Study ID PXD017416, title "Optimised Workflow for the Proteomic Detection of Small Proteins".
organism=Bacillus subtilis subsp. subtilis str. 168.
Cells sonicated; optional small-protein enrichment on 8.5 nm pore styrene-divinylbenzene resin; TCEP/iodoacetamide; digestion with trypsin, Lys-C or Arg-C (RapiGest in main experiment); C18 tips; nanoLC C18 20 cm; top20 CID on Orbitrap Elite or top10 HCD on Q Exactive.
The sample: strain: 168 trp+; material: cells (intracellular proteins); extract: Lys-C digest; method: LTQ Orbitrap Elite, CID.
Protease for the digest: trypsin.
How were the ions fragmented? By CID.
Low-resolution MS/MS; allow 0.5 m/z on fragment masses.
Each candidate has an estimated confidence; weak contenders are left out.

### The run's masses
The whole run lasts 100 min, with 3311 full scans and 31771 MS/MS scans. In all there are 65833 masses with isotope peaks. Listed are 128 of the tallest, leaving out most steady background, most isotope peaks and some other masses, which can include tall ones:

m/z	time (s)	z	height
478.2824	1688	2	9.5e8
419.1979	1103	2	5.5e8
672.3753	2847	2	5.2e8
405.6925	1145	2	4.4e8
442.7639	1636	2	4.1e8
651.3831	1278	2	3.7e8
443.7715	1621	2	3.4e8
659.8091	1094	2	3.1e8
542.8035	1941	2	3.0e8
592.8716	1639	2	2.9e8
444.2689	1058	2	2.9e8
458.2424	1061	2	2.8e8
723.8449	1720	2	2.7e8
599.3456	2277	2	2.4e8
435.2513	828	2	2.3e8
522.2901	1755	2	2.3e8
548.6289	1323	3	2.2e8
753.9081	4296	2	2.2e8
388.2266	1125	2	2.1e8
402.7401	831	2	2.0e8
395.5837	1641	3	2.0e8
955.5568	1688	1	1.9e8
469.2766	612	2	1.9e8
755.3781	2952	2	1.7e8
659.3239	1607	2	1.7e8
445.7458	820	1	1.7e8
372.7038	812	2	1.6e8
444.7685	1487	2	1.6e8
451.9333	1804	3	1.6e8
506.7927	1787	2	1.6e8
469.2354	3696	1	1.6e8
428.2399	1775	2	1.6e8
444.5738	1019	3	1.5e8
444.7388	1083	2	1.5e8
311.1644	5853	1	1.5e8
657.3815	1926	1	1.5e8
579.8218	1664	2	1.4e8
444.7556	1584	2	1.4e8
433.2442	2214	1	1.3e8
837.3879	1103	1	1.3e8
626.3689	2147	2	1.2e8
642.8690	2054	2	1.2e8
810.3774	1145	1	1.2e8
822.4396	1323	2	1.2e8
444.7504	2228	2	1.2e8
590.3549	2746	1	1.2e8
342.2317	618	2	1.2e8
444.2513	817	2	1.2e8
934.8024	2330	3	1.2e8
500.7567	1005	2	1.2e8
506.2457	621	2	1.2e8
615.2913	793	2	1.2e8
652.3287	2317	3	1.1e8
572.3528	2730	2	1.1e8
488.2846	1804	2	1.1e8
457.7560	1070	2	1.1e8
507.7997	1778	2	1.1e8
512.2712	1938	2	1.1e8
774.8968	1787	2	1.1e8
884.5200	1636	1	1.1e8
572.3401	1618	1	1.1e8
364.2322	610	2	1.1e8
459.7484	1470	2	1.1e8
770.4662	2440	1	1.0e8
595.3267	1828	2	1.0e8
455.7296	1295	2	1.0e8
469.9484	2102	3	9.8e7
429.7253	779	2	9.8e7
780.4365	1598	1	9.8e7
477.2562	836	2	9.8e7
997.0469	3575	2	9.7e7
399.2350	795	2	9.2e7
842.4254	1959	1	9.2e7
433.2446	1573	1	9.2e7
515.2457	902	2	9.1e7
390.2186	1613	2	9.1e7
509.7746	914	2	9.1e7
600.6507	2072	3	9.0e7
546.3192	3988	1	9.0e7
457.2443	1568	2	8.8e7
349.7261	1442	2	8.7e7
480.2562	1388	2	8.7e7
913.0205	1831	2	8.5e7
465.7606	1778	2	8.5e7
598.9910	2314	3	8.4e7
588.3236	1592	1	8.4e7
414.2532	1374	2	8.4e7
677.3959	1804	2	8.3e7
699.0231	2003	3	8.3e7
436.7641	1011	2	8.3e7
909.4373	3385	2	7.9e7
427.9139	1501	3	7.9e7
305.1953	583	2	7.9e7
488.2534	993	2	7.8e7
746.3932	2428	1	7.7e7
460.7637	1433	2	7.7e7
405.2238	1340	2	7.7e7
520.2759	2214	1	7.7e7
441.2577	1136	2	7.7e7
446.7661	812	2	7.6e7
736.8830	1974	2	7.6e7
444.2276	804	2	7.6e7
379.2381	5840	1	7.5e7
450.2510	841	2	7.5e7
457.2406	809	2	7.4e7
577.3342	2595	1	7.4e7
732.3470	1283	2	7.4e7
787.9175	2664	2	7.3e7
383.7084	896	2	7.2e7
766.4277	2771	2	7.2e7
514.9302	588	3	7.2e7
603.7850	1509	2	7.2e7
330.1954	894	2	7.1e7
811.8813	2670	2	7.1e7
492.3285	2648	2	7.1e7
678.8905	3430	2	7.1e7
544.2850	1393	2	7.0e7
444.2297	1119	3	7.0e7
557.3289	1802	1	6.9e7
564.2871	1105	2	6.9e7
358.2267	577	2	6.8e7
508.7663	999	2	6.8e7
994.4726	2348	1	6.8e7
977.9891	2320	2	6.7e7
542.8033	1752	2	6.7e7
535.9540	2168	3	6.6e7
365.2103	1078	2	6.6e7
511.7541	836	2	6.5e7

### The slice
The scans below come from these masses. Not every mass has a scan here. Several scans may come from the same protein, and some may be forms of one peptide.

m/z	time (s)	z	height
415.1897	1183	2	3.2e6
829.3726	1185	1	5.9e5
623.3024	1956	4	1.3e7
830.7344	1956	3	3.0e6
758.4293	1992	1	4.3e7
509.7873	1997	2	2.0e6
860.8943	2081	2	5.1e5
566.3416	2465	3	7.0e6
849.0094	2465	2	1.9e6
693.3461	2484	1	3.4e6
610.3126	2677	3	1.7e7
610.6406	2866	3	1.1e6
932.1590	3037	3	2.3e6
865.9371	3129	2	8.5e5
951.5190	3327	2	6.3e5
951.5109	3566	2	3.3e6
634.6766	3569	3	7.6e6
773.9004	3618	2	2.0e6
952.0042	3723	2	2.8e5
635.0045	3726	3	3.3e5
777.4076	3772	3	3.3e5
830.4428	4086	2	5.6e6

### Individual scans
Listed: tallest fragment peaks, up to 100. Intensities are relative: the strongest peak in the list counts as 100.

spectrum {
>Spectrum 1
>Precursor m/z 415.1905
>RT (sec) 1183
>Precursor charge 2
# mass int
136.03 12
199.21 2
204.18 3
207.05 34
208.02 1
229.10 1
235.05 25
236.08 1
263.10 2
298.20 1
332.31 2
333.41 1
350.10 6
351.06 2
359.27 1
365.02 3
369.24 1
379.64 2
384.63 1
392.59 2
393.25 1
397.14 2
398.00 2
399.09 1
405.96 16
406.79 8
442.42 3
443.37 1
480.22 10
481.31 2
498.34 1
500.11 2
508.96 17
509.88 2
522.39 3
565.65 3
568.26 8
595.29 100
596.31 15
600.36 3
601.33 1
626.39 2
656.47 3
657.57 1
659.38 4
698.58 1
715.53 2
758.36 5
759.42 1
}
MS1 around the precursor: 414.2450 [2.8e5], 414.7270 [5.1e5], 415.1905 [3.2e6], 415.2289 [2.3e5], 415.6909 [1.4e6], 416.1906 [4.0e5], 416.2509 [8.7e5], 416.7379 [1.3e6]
Proposed peptides:
1) AYDFEGK (firm, 98%)
Protein: UTP--glucose-1-phosphate uridylyltransferase (gtaB, Q05852)
Peak assignments: 204.18 [y2]; 480.22 [y4]; 595.29 [y5]; 758.36 [y6]; 379.64 [y6++]; 235.05 [b2]; 350.10 [b3]; 626.39 [b5]; 207.05 [a2]; 405.96 [precursor-H2O++]; 136.03 [immonium Y]; 351.06 [b3 isotope]; 481.31 [y4 isotope]; 596.31 [y5 isotope]; 759.42 [y6 isotope]

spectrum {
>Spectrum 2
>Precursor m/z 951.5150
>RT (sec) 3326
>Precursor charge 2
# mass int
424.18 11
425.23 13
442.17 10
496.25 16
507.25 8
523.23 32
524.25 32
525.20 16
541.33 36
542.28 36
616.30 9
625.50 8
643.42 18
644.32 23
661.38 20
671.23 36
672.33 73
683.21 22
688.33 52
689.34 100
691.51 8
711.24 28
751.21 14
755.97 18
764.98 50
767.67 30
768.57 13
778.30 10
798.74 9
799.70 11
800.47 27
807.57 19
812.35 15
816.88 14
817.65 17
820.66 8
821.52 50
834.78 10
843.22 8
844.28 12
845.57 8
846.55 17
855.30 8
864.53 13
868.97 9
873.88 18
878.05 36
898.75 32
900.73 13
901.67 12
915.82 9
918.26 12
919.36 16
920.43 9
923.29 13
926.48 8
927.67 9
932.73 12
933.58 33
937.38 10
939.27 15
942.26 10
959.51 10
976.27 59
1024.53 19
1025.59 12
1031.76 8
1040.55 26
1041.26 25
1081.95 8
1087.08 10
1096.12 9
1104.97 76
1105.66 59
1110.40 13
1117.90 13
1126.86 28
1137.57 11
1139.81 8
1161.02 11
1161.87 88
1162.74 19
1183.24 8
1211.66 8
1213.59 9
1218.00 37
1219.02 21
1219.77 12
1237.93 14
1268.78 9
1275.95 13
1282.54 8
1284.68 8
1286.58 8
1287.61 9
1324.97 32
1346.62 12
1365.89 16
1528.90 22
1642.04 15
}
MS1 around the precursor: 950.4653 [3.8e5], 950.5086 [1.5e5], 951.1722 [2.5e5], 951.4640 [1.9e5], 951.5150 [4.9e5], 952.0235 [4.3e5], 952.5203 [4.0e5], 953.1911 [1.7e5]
Proposed peptides:
1) EMLPIVDKPTIQYIIE (good, 95%)
Protein: UTP--glucose-1-phosphate uridylyltransferase (gtaB, Q05852)
Peak assignments: 778.30 [y6]; 976.27 [y8]; 1104.97 [y9]; 1642.04 [y14]; 683.21 [b6]; 926.48 [b8]; 1365.89 [b12]; 959.51 [y8-NH3]; 764.98 [y13++ or b13++]; 821.52 [y14++ or b14++]; 878.05 [b15++ or y15-H2O++]; 1528.90 [y13 or b13]

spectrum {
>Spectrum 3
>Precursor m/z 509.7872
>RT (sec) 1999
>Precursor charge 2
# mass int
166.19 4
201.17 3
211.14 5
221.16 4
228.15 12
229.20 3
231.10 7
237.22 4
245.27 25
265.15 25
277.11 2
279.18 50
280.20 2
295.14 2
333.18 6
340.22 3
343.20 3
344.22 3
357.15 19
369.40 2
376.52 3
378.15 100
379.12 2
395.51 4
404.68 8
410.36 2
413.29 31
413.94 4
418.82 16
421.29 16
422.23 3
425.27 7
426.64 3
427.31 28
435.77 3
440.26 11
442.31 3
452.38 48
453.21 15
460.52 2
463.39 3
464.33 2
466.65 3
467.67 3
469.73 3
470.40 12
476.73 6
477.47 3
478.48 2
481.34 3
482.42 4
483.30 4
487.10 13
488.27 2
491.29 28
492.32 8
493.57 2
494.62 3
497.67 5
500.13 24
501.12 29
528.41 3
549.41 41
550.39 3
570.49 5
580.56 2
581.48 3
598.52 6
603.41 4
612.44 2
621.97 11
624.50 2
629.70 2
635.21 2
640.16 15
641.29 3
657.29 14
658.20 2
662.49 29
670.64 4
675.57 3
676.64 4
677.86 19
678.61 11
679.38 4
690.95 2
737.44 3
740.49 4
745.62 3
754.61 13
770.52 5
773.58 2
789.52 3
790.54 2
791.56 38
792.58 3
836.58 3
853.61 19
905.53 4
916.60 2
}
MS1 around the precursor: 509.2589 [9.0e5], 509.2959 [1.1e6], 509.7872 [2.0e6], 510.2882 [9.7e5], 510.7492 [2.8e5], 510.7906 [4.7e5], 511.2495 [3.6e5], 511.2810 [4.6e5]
Proposed peptides:
1) LNEIQRVF (firm, 99%)
Protein: UTP--glucose-1-phosphate uridylyltransferase (gtaB, Q05852)
Peak assignments: 166.19 [y1]; 265.15 [y2]; 421.29 [y3]; 549.41 [y4]; 662.49 [y5]; 791.56 [y6]; 905.53 [y7]; 228.15 [b2]; 357.15 [b3]; 470.40 [b4]; 598.52 [b5]; 754.61 [b6]; 378.15 [b6++]; 853.61 [b7]; 427.31 [b7++]; 211.14 [b2-NH3]; 340.22 [b3-NH3]; 452.38 [b4-H2O]; 737.44 [b6-NH3]; 836.58 [b7-NH3]; 501.12 [precursor-H2O++]; 422.23 [y3 isotope]; 453.21 [b4-H2O isotope]; 550.39 [y4 isotope]; 792.58 [y6 isotope]

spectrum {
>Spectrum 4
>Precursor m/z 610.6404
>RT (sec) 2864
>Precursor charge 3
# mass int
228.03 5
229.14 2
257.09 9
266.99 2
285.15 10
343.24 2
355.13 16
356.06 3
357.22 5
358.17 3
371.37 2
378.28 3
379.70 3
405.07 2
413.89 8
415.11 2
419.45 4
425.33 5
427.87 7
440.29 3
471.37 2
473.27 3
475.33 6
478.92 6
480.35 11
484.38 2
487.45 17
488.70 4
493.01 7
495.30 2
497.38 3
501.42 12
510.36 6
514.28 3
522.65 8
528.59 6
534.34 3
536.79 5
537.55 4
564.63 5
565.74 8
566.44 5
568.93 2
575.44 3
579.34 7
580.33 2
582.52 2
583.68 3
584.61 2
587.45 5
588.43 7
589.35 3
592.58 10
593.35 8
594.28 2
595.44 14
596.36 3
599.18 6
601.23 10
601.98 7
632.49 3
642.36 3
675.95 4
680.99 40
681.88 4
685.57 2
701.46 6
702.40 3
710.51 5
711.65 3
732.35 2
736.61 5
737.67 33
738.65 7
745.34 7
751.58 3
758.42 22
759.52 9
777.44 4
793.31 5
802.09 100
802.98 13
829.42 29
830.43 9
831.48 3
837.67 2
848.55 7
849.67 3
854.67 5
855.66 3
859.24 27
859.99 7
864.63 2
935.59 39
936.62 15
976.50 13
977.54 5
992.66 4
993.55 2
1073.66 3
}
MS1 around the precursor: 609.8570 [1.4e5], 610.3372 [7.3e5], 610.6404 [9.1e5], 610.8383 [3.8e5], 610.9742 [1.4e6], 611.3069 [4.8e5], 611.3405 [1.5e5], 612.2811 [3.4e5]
Against scan 1, the neutral mass is about 1000.53 Da heavier. Shared peaks include scan 1's y4, y5 and y6.
Proposed peptides:
1) LNEIQ[Deamidated]RVFAYDFEGK (good, 90%)
Protein: UTP--glucose-1-phosphate uridylyltransferase (gtaB, Q05852)
Peak assignments: 480.35 [y4]; 595.44 [y5]; 758.42 [y6]; 829.42 [y7]; 976.50 [y8]; 680.99 [y11++]; 737.67 [y12++]; 802.09 [y13++]; 859.24 [y14++]; 357.22 [b3]; 501.42 [b8++]; 596.36 [y5 isotope]; 759.52 [y6 isotope]; 830.43 [y7 isotope]; 977.54 [y8 isotope]

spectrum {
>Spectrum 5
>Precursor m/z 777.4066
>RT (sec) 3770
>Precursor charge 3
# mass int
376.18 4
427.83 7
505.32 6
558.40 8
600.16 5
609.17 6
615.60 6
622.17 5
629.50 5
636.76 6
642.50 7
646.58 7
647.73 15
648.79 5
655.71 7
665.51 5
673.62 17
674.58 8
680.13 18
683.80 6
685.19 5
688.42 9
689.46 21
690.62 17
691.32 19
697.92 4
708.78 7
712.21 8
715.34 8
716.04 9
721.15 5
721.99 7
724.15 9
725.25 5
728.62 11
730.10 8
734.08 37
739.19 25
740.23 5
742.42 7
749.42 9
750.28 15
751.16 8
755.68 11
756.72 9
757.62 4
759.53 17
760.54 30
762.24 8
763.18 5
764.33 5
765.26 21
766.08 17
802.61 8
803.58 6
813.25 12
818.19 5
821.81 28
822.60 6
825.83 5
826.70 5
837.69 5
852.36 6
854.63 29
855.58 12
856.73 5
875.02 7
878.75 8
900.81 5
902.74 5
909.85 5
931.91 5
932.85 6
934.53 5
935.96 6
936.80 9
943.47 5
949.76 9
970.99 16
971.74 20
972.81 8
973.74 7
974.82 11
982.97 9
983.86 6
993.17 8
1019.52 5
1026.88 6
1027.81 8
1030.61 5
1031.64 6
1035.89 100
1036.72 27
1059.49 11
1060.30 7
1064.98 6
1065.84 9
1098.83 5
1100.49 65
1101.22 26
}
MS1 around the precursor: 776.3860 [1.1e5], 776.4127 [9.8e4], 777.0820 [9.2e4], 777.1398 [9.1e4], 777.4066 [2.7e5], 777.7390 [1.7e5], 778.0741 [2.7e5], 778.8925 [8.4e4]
Proposed peptides:
1) ELRDQLVPFMEGLLNK[Carbamidomethyl]EEI (fair, 65%)
2) ELRDQLVPFMEGLLNKE[Carbamidomethyl]EI (speculative, 15%)
3) ELRDQLVPFMEGLLNKEE[Carbamidomethyl]I (speculative, 5%)
These differ only in where the modification sits.
Protein: UTP--glucose-1-phosphate uridylyltransferase (gtaB, Q05852)
Peak assignments under the best match: 689.46 [y5]; 802.61 [y6]; 739.19 [y12++]; 1101.22 [y18++]; 642.50 [b5]; 755.68 [b6]; 854.63 [b7]; 1098.83 [b9]; 680.13 [b11++]; 765.26 [b13++]; 821.81 [b14++]; 970.99 [b16++]; 1035.89 [b17++]; 1100.49 [b18++]; 734.08 [b18+++]; 558.40 [y4-NH3]; 855.58 [b7 isotope]

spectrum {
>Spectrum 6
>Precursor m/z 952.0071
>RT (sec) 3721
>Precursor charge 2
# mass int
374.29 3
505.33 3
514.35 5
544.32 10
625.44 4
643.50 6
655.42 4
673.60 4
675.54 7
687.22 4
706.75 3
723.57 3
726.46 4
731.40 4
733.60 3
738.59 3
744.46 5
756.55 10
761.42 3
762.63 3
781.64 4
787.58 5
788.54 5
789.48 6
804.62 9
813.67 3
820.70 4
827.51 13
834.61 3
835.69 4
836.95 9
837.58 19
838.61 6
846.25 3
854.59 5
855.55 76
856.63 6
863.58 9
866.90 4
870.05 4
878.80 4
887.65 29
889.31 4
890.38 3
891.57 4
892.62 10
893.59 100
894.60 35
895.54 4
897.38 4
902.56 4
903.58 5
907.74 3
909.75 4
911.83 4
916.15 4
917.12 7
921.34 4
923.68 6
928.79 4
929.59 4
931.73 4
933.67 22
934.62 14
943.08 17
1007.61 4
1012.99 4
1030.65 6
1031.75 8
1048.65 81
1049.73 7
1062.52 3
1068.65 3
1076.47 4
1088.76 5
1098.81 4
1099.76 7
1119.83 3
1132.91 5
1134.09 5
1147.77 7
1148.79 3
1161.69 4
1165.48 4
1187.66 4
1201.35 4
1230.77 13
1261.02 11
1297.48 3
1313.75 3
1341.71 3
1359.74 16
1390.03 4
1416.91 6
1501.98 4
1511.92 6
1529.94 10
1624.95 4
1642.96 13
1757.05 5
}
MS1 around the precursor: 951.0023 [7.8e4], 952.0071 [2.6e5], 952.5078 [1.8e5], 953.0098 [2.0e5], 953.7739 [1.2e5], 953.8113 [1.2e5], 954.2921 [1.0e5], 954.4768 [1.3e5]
Proposed peptides:
1) ELRDQ[Deamidated]LVPFMEGLLNK (firm, 98%)
Protein: UTP--glucose-1-phosphate uridylyltransferase (gtaB, Q05852)
Peak assignments: 374.29 [y3]; 544.32 [y5]; 673.60 [y6]; 804.62 [y7]; 1048.65 [y9]; 1147.77 [y10]; 1261.02 [y11]; 887.65 [y15++]; 514.35 [b4]; 643.50 [b5]; 756.55 [b6]; 855.55 [b7]; 1099.76 [b9]; 1230.77 [b10]; 1359.74 [b11]; 1416.91 [b12]; 1529.94 [b13]; 1642.96 [b14]; 787.58 [y7-NH3]; 933.67 [y8-H2O]; 1030.65 [y9-H2O]; 1031.75 [y9-NH3]; 625.44 [b5-H2O]; 738.59 [b6-H2O]; 837.58 [b7-H2O]; 1341.71 [b11-H2O]; 1511.92 [b13-H2O]; 1624.95 [b14-H2O]; 827.51 [a7]; 943.08 [precursor-H2O++]; 856.63 [b7 isotope]; 1049.73 [y9 isotope]; 1148.79 [y10 isotope]

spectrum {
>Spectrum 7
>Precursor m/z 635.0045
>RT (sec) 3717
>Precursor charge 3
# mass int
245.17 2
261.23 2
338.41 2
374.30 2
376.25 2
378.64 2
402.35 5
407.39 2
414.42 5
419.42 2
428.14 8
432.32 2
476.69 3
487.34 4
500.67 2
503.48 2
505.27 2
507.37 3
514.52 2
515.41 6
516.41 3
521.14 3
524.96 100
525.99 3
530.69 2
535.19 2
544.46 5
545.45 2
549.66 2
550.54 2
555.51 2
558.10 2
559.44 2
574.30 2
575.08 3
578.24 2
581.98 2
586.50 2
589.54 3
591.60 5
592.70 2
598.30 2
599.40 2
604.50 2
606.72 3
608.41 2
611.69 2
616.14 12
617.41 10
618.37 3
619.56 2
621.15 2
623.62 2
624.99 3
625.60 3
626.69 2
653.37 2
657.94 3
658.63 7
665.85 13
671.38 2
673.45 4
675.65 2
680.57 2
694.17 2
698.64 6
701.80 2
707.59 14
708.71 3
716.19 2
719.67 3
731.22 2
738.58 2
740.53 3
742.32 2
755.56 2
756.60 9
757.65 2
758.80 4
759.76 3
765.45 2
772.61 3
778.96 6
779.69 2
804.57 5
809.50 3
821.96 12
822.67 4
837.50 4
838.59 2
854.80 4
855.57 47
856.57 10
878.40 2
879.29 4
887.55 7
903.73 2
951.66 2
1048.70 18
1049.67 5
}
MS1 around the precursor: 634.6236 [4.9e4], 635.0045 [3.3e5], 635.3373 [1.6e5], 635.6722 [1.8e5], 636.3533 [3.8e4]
The same neutral mass as scan 6, at another charge and at about the same time. Shared peaks include that scan's b7, y5, y6, y7, y9 and y15++.
Proposed peptides:
1) ELRDQ[Deamidated]LVPFMEGLLNK (fair, 80%)
Protein: UTP--glucose-1-phosphate uridylyltransferase (gtaB, Q05852), if the peptide is right
Peak assignments: 487.34 [y4]; 544.46 [y5]; 673.45 [y6]; 804.57 [y7]; 951.66 [y8]; 1048.70 [y9]; 524.96 [y9++]; 887.55 [y15++]; 855.57 [b7]; 616.14 [b10++]; 765.45 [b13++]; 756.60 [b13-H2O++ or b6]; 821.96 [b14++ or y14-H2O++]; 545.45 [y5 isotope]; 856.57 [b7 isotope]; 1049.67 [y9 isotope]

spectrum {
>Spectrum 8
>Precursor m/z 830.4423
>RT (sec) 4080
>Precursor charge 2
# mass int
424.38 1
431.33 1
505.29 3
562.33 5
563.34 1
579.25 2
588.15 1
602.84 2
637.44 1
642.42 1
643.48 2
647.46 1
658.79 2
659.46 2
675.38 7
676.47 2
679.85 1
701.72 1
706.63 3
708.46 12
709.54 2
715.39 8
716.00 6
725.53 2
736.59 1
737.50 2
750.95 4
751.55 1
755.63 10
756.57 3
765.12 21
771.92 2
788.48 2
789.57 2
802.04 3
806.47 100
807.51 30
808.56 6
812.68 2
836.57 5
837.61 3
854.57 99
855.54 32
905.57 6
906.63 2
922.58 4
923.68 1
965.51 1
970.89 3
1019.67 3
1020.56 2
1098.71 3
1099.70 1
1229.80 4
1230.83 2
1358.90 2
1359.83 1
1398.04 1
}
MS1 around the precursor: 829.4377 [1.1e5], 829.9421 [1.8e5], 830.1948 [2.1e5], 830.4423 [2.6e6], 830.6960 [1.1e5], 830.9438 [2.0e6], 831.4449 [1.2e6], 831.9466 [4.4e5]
Proposed peptides:
1) ELRDQLVPFMEGLL (firm, 99%)
Protein: UTP--glucose-1-phosphate uridylyltransferase (gtaB, Q05852)
Peak assignments: 562.33 [y5]; 806.47 [y7]; 905.57 [y8]; 755.63 [b6]; 854.57 [b7]; 1098.71 [b9]; 1229.80 [b10]; 708.46 [b12++]; 765.12 [b13++]; 836.57 [b7-H2O]; 563.34 [y5 isotope]; 756.57 [b6 isotope]; 807.51 [y7 isotope]; 855.54 [b7 isotope]; 906.63 [y8 isotope]; 1099.70 [b9 isotope]; 1230.83 [b10 isotope]

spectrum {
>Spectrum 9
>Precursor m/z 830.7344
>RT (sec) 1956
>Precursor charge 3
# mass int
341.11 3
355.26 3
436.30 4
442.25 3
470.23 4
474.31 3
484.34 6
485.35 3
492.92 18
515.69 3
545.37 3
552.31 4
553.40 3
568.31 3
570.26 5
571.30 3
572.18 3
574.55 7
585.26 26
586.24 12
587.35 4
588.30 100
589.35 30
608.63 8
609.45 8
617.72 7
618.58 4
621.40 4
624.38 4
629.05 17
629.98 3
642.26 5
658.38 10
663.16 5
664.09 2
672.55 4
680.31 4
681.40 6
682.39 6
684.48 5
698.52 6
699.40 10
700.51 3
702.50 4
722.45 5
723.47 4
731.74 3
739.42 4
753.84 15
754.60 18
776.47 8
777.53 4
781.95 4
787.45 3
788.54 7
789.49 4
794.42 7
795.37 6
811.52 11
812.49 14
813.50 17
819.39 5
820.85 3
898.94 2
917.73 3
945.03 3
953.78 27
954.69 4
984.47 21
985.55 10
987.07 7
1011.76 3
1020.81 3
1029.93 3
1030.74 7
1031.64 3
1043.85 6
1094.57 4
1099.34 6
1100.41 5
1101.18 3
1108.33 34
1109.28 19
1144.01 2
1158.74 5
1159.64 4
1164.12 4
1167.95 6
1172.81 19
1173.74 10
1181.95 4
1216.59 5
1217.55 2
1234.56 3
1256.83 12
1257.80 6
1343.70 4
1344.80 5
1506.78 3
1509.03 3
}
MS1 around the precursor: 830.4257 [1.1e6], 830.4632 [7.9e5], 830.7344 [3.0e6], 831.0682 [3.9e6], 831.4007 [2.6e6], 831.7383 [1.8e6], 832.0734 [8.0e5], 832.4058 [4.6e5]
Proposed peptides:
1) RAIEDHFDYSPELERNLEEK (firm, 99%)
Protein: UTP--glucose-1-phosphate uridylyltransferase (gtaB, Q05852)
Peak assignments: 788.54 [y6]; 1030.74 [y8]; 1256.83 [y10]; 629.05 [y10++]; 1343.70 [y11]; 672.55 [y11++]; 1506.78 [y12]; 753.84 [y12++]; 811.52 [y13++]; 953.78 [y15++]; 470.23 [b4]; 585.26 [b5]; 722.45 [b6]; 984.47 [b8]; 492.92 [b8++]; 1234.56 [b10]; 787.45 [b13++]; 1108.33 [b18++]; 1172.81 [b19++]; 586.24 [b5 isotope]; 789.49 [y6 isotope]; 985.55 [b8 isotope]; 1031.64 [y8 isotope]; 1257.80 [y10 isotope]

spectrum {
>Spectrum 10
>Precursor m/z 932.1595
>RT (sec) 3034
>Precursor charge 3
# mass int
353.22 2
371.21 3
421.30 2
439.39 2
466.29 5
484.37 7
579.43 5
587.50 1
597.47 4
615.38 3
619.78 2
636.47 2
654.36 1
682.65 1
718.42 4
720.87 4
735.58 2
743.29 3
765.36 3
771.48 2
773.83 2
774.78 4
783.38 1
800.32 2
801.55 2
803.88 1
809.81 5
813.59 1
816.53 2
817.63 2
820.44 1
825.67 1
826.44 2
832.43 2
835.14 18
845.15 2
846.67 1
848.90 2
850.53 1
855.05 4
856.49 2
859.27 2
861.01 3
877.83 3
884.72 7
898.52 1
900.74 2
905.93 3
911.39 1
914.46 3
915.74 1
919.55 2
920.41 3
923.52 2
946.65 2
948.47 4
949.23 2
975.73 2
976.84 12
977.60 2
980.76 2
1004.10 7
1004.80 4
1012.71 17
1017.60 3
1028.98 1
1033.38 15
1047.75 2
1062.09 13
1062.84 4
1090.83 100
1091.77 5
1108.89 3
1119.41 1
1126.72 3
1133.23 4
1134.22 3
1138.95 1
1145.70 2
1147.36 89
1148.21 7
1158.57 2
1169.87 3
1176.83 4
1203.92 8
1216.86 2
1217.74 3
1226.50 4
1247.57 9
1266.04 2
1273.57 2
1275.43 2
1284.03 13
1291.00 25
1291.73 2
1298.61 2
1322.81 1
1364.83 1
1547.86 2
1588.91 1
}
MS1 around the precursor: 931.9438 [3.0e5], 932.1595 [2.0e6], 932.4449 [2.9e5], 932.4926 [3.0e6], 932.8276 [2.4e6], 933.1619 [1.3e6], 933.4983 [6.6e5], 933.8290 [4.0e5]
Proposed peptides:
1) TLSSIIGVQQVPEEETHRYGIIDPL (firm, 99%)
Protein: UTP--glucose-1-phosphate uridylyltransferase (gtaB, Q05852)
Peak assignments: 835.14 [y14++]; 884.72 [y15++]; 948.47 [y16++]; 1012.71 [y17++]; 1062.09 [y18++]; 1090.83 [y19++]; 1147.36 [y20++]; 1203.92 [y21++]; 1247.57 [y22++]; 1291.00 [y23++]; 615.38 [b6]; 1126.72 [b11]; 1169.87 [b21++]; 1284.03 [b23++]; 371.21 [b4-H2O]; 484.37 [b5-H2O]

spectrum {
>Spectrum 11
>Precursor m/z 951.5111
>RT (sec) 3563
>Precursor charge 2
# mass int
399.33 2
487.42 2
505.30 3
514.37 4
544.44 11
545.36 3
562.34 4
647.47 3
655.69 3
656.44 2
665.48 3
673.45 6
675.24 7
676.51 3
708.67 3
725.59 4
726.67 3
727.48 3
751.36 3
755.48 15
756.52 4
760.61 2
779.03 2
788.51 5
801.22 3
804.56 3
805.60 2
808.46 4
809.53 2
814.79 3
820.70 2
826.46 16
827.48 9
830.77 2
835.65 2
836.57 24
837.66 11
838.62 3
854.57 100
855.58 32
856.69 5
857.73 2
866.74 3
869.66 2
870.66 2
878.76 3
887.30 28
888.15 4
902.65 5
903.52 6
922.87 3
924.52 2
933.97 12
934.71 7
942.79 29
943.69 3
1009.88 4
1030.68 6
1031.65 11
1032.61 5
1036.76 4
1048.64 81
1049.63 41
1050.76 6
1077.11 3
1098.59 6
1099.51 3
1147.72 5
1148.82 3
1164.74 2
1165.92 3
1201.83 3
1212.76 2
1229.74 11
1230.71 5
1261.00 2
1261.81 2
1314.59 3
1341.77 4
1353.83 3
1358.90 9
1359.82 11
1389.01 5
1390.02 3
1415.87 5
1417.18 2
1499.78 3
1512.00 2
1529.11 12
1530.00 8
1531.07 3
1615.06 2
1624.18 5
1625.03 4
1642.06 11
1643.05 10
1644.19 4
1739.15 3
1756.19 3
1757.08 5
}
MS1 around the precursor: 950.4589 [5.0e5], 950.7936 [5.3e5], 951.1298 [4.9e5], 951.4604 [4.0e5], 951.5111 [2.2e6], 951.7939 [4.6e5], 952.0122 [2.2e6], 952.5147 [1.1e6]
Relative to scan 6, this peptide measures about 0.99 Da lighter. Recurring here: scan 6's b4, y5, y6, y7, y9, y10 and y15++.
Proposed peptides:
1) ELRDQLVPFMEGLLNK (firm, 99%)
Protein: UTP--glucose-1-phosphate uridylyltransferase (gtaB, Q05852)
Peak assignments: 487.42 [y4]; 544.44 [y5]; 673.45 [y6]; 804.56 [y7]; 1048.64 [y9]; 1147.72 [y10]; 887.30 [y15++]; 399.33 [b3]; 514.37 [b4]; 755.48 [b6]; 854.57 [b7]; 1098.59 [b9]; 1229.74 [b10]; 1358.90 [b11]; 1415.87 [b12]; 1030.68 [y9-H2O]; 1031.65 [y9-NH3]; 836.57 [b7-H2O]; 1212.76 [b10-NH3]; 1341.77 [b11-NH3]; 727.48 [a6]; 826.46 [a7]; 1642.06 [b14 or y14-H2O]; 942.79 [precursor-H2O++]; 545.36 [y5 isotope]; 756.52 [b6 isotope]; 837.66 [b7-H2O isotope]; 855.58 [b7 isotope]; 1032.61 [y9-NH3 isotope]; 1049.63 [y9 isotope]; 1099.51 [b9 isotope]; 1148.82 [y10 isotope]; 1230.71 [b10 isotope]

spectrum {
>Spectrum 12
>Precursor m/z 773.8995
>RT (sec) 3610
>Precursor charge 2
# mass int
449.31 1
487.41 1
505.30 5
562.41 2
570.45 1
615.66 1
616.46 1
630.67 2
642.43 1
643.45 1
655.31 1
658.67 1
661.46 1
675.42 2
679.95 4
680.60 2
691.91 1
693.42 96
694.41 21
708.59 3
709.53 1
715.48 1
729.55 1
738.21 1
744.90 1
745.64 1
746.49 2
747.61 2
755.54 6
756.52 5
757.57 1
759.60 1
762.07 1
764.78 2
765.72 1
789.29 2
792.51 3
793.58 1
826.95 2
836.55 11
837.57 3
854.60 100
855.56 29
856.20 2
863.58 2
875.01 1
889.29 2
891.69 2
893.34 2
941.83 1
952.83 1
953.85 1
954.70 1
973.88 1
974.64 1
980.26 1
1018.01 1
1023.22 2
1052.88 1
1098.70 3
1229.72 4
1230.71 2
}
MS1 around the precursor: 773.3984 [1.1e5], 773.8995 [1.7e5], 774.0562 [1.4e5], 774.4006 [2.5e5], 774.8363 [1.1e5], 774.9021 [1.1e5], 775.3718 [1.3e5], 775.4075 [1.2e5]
Against scan 8, the neutral mass is about 113.09 Da lighter. Recurring here: that scan's b6, b7, b9, b10 and b12++. Shifted by that mass: scan 8's y7 to 693.42 (y6 here), y8 to 792.51 (y7 here).
Proposed peptides:
1) ELRDQLVPFMEGL (firm, 99%)
Protein: UTP--glucose-1-phosphate uridylyltransferase (gtaB, Q05852)
Peak assignments: 693.42 [y6]; 792.51 [y7]; 755.54 [b6]; 854.60 [b7]; 1098.70 [b9]; 1229.72 [b10]; 679.95 [b11++]; 708.59 [b12++]; 836.55 [b7-H2O]; 694.41 [y6 isotope]; 793.58 [y7 isotope]; 855.56 [b7 isotope]; 1230.71 [b10 isotope]

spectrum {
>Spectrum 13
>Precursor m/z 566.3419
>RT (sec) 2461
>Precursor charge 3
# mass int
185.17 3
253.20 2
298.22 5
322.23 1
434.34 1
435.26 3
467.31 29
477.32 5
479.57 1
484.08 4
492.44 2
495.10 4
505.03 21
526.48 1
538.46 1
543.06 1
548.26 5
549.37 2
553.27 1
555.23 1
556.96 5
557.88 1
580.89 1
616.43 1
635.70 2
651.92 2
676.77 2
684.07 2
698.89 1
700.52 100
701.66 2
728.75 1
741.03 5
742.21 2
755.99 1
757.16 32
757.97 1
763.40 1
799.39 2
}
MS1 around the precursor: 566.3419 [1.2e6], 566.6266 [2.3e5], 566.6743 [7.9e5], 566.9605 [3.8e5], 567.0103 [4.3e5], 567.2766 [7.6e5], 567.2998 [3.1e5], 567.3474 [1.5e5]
Proposed peptides:
1) AIIPAAGLGTRFLPATK (good, 90%)
Protein: UTP--glucose-1-phosphate uridylyltransferase (gtaB, Q05852)
Peak assignments: 467.31 [y8++]; 651.92 [y13++]; 435.26 [y13+++]; 700.52 [y14++]; 757.16 [y15++]; 505.03 [y15+++]; 185.17 [b2]; 298.22 [b3]

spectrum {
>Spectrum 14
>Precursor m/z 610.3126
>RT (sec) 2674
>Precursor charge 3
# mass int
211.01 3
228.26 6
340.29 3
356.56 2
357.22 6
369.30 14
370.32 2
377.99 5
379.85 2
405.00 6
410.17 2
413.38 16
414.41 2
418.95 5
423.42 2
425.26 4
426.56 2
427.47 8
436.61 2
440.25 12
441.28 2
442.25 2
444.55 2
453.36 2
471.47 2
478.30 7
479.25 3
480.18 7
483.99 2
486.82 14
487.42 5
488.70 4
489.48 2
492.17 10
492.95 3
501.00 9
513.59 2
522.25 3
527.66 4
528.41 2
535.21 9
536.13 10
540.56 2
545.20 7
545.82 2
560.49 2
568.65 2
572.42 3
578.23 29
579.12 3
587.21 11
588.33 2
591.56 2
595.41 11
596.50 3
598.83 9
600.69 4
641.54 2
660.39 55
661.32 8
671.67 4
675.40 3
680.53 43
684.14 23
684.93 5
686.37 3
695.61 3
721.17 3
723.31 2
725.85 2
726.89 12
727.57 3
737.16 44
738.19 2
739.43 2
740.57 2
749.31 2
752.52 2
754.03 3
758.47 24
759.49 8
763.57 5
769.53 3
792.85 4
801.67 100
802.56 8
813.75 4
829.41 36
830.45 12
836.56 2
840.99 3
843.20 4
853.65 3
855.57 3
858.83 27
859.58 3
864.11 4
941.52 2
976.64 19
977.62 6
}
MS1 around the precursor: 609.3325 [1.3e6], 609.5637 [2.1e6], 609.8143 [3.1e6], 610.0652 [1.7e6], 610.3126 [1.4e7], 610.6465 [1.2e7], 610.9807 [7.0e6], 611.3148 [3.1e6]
Compared with scan 4, this peptide measures about 0.98 Da lighter. Shared peaks include scan 4's b8++, y5, y6, y7, y8, y11++, y13++ and y14++.
Proposed peptides:
1) LNEIQRVFAYDFEGK (firm, 99%)
Protein: UTP--glucose-1-phosphate uridylyltransferase (gtaB, Q05852)
Peak assignments: 595.41 [y5]; 758.47 [y6]; 829.41 [y7]; 976.64 [y8]; 680.53 [y11++]; 737.16 [y12++]; 801.67 [y13++]; 858.83 [y14++]; 228.26 [b2]; 357.22 [b3]; 853.65 [b7]; 501.00 [b8++]; 578.23 [y5-NH3]; 579.12 [y5-NH3 isotope]; 596.50 [y5 isotope]; 759.49 [y6 isotope]; 830.45 [y7 isotope]; 977.62 [y8 isotope]

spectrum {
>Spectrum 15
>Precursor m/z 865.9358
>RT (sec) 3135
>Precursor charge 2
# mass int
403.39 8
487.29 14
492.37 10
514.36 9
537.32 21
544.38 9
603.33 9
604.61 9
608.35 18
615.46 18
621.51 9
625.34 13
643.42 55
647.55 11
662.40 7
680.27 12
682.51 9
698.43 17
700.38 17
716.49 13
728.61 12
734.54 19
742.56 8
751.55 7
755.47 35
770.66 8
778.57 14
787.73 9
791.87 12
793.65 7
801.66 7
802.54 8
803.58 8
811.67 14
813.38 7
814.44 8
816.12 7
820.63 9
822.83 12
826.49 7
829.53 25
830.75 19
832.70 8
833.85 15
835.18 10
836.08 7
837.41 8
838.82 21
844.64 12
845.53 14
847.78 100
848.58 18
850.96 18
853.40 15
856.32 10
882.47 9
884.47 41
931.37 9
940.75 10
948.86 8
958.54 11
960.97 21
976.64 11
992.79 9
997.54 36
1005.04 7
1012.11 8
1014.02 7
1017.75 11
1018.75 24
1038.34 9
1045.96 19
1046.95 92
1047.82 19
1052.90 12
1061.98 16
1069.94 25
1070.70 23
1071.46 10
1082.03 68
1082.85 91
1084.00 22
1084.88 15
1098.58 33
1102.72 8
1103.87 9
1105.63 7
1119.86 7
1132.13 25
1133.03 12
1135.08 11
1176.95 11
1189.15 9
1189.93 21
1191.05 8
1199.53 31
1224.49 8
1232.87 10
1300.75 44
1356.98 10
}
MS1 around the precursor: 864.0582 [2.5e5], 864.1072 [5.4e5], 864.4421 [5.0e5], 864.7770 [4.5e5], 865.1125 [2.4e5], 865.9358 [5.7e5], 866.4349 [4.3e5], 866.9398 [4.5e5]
Proposed peptides:
1) LGFITTTLEFAM[Oxidation]QDK (firm, 99%)
Protein: UTP--glucose-1-phosphate uridylyltransferase (gtaB, Q05852)
Peak assignments: 537.32 [y4]; 608.35 [y5]; 755.47 [y6]; 884.47 [y7]; 997.54 [y8]; 1098.58 [y9]; 1199.53 [y10]; 1300.75 [y11]; 734.54 [b7]; 976.64 [b9]; 514.36 [b5-H2O]; 615.46 [b6-H2O]; 716.49 [b7-H2O]; 829.53 [b8-H2O]; 958.54 [b9-H2O]; 1105.63 [b10-H2O]; 403.39 [a4]

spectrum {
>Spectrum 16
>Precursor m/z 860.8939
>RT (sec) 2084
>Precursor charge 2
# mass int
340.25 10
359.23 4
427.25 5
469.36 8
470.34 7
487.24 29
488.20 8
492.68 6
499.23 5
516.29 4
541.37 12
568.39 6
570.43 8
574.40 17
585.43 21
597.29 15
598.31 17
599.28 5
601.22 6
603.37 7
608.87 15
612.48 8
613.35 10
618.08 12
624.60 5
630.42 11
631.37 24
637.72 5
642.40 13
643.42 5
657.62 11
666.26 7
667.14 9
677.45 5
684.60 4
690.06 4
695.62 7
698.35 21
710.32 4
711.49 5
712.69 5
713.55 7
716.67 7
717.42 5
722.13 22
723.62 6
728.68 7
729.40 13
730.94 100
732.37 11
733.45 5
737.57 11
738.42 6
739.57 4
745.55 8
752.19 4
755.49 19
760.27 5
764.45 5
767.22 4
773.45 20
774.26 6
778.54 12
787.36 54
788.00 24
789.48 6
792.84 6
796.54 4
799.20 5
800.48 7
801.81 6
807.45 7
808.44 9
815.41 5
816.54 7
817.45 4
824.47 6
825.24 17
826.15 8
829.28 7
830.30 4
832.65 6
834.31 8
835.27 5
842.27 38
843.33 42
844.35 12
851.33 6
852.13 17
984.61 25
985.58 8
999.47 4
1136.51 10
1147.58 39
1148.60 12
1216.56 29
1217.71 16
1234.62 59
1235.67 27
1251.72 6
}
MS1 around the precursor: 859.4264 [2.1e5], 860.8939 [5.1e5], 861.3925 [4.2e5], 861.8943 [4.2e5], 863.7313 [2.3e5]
Relative to scan 9, this peptide measures about 769.41 Da lighter. Shared peaks include that scan's b5, b8, b10 and b13++. Shifted by that mass: scan 9's y10 to 487.24 (y4 here), y11 to 574.40 (y5 here), y12 to 737.57 (y6 here).
Proposed peptides:
1) RAIEDHFDYSPELE (firm, 99%)
Protein: UTP--glucose-1-phosphate uridylyltransferase (gtaB, Q05852)
Peak assignments: 487.24 [y4]; 574.40 [y5]; 737.57 [y6]; 999.47 [y8]; 1136.51 [y9]; 1251.72 [y10]; 585.43 [b5]; 984.61 [b8]; 1147.58 [b9]; 1234.62 [b10]; 730.94 [b12++]; 787.36 [b13++]; 469.36 [y4-H2O]; 834.31 [y7-H2O]; 568.39 [b5-NH3]; 1216.56 [b10-H2O]; 852.13 [precursor-H2O++]; 488.20 [y4 isotope]; 738.42 [y6 isotope]; 835.27 [y7-H2O isotope]; 985.58 [b8 isotope]; 1148.60 [b9 isotope]; 1217.71 [b10-H2O isotope]; 1235.67 [b10 isotope]

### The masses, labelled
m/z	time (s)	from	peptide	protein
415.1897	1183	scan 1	AYDFEGK	gtaB
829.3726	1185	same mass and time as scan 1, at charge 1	AYDFEGK	gtaB
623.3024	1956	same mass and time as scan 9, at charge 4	RAIEDHFDYSPELERNLEEK	gtaB
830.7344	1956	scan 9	RAIEDHFDYSPELERNLEEK	gtaB
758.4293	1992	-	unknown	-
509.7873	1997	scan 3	LNEIQRVF	gtaB
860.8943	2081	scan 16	RAIEDHFDYSPELE	gtaB
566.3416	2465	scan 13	AIIPAAGLGTRFLPATK	gtaB
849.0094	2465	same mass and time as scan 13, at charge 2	AIIPAAGLGTRFLPATK	gtaB
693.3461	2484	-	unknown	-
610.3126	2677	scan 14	LNEIQRVFAYDFEGK	gtaB
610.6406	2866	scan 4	LNEIQ[Deamidated]RVFAYDFEGK	gtaB
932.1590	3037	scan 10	TLSSIIGVQQVPEEETHRYGIIDPL	gtaB
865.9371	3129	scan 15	LGFITTTLEFAM[Oxidation]QDK	gtaB
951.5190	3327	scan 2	EMLPIVDKPTIQYIIE	gtaB
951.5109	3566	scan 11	ELRDQLVPFMEGLLNK	gtaB
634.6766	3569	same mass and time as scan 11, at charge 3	ELRDQLVPFMEGLLNK	gtaB
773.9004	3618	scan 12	ELRDQLVPFMEGL	gtaB
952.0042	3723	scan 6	ELRDQ[Deamidated]LVPFMEGLLNK	gtaB
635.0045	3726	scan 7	ELRDQ[Deamidated]LVPFMEGLLNK (uncertain)	gtaB, if the peptide is right
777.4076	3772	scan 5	ELRDQLVPFMEGLLNK[Carbamidomethyl]EEI (site uncertain)	gtaB
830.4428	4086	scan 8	ELRDQLVPFMEGLL	gtaB

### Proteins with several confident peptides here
- Scans 1, 2, 3, 4, 5, 6, 8, 9, 10, 11, 12, 13, 14, 15 and 16: 13 peptides of UTP--glucose-1-phosphate uridylyltransferase (gtaB, Q05852). These scans cover residues 7-23, 28-43, 62-81, 152-176, 237-251 and 259-292 of its 292 residues. Scan 7 may belong here too.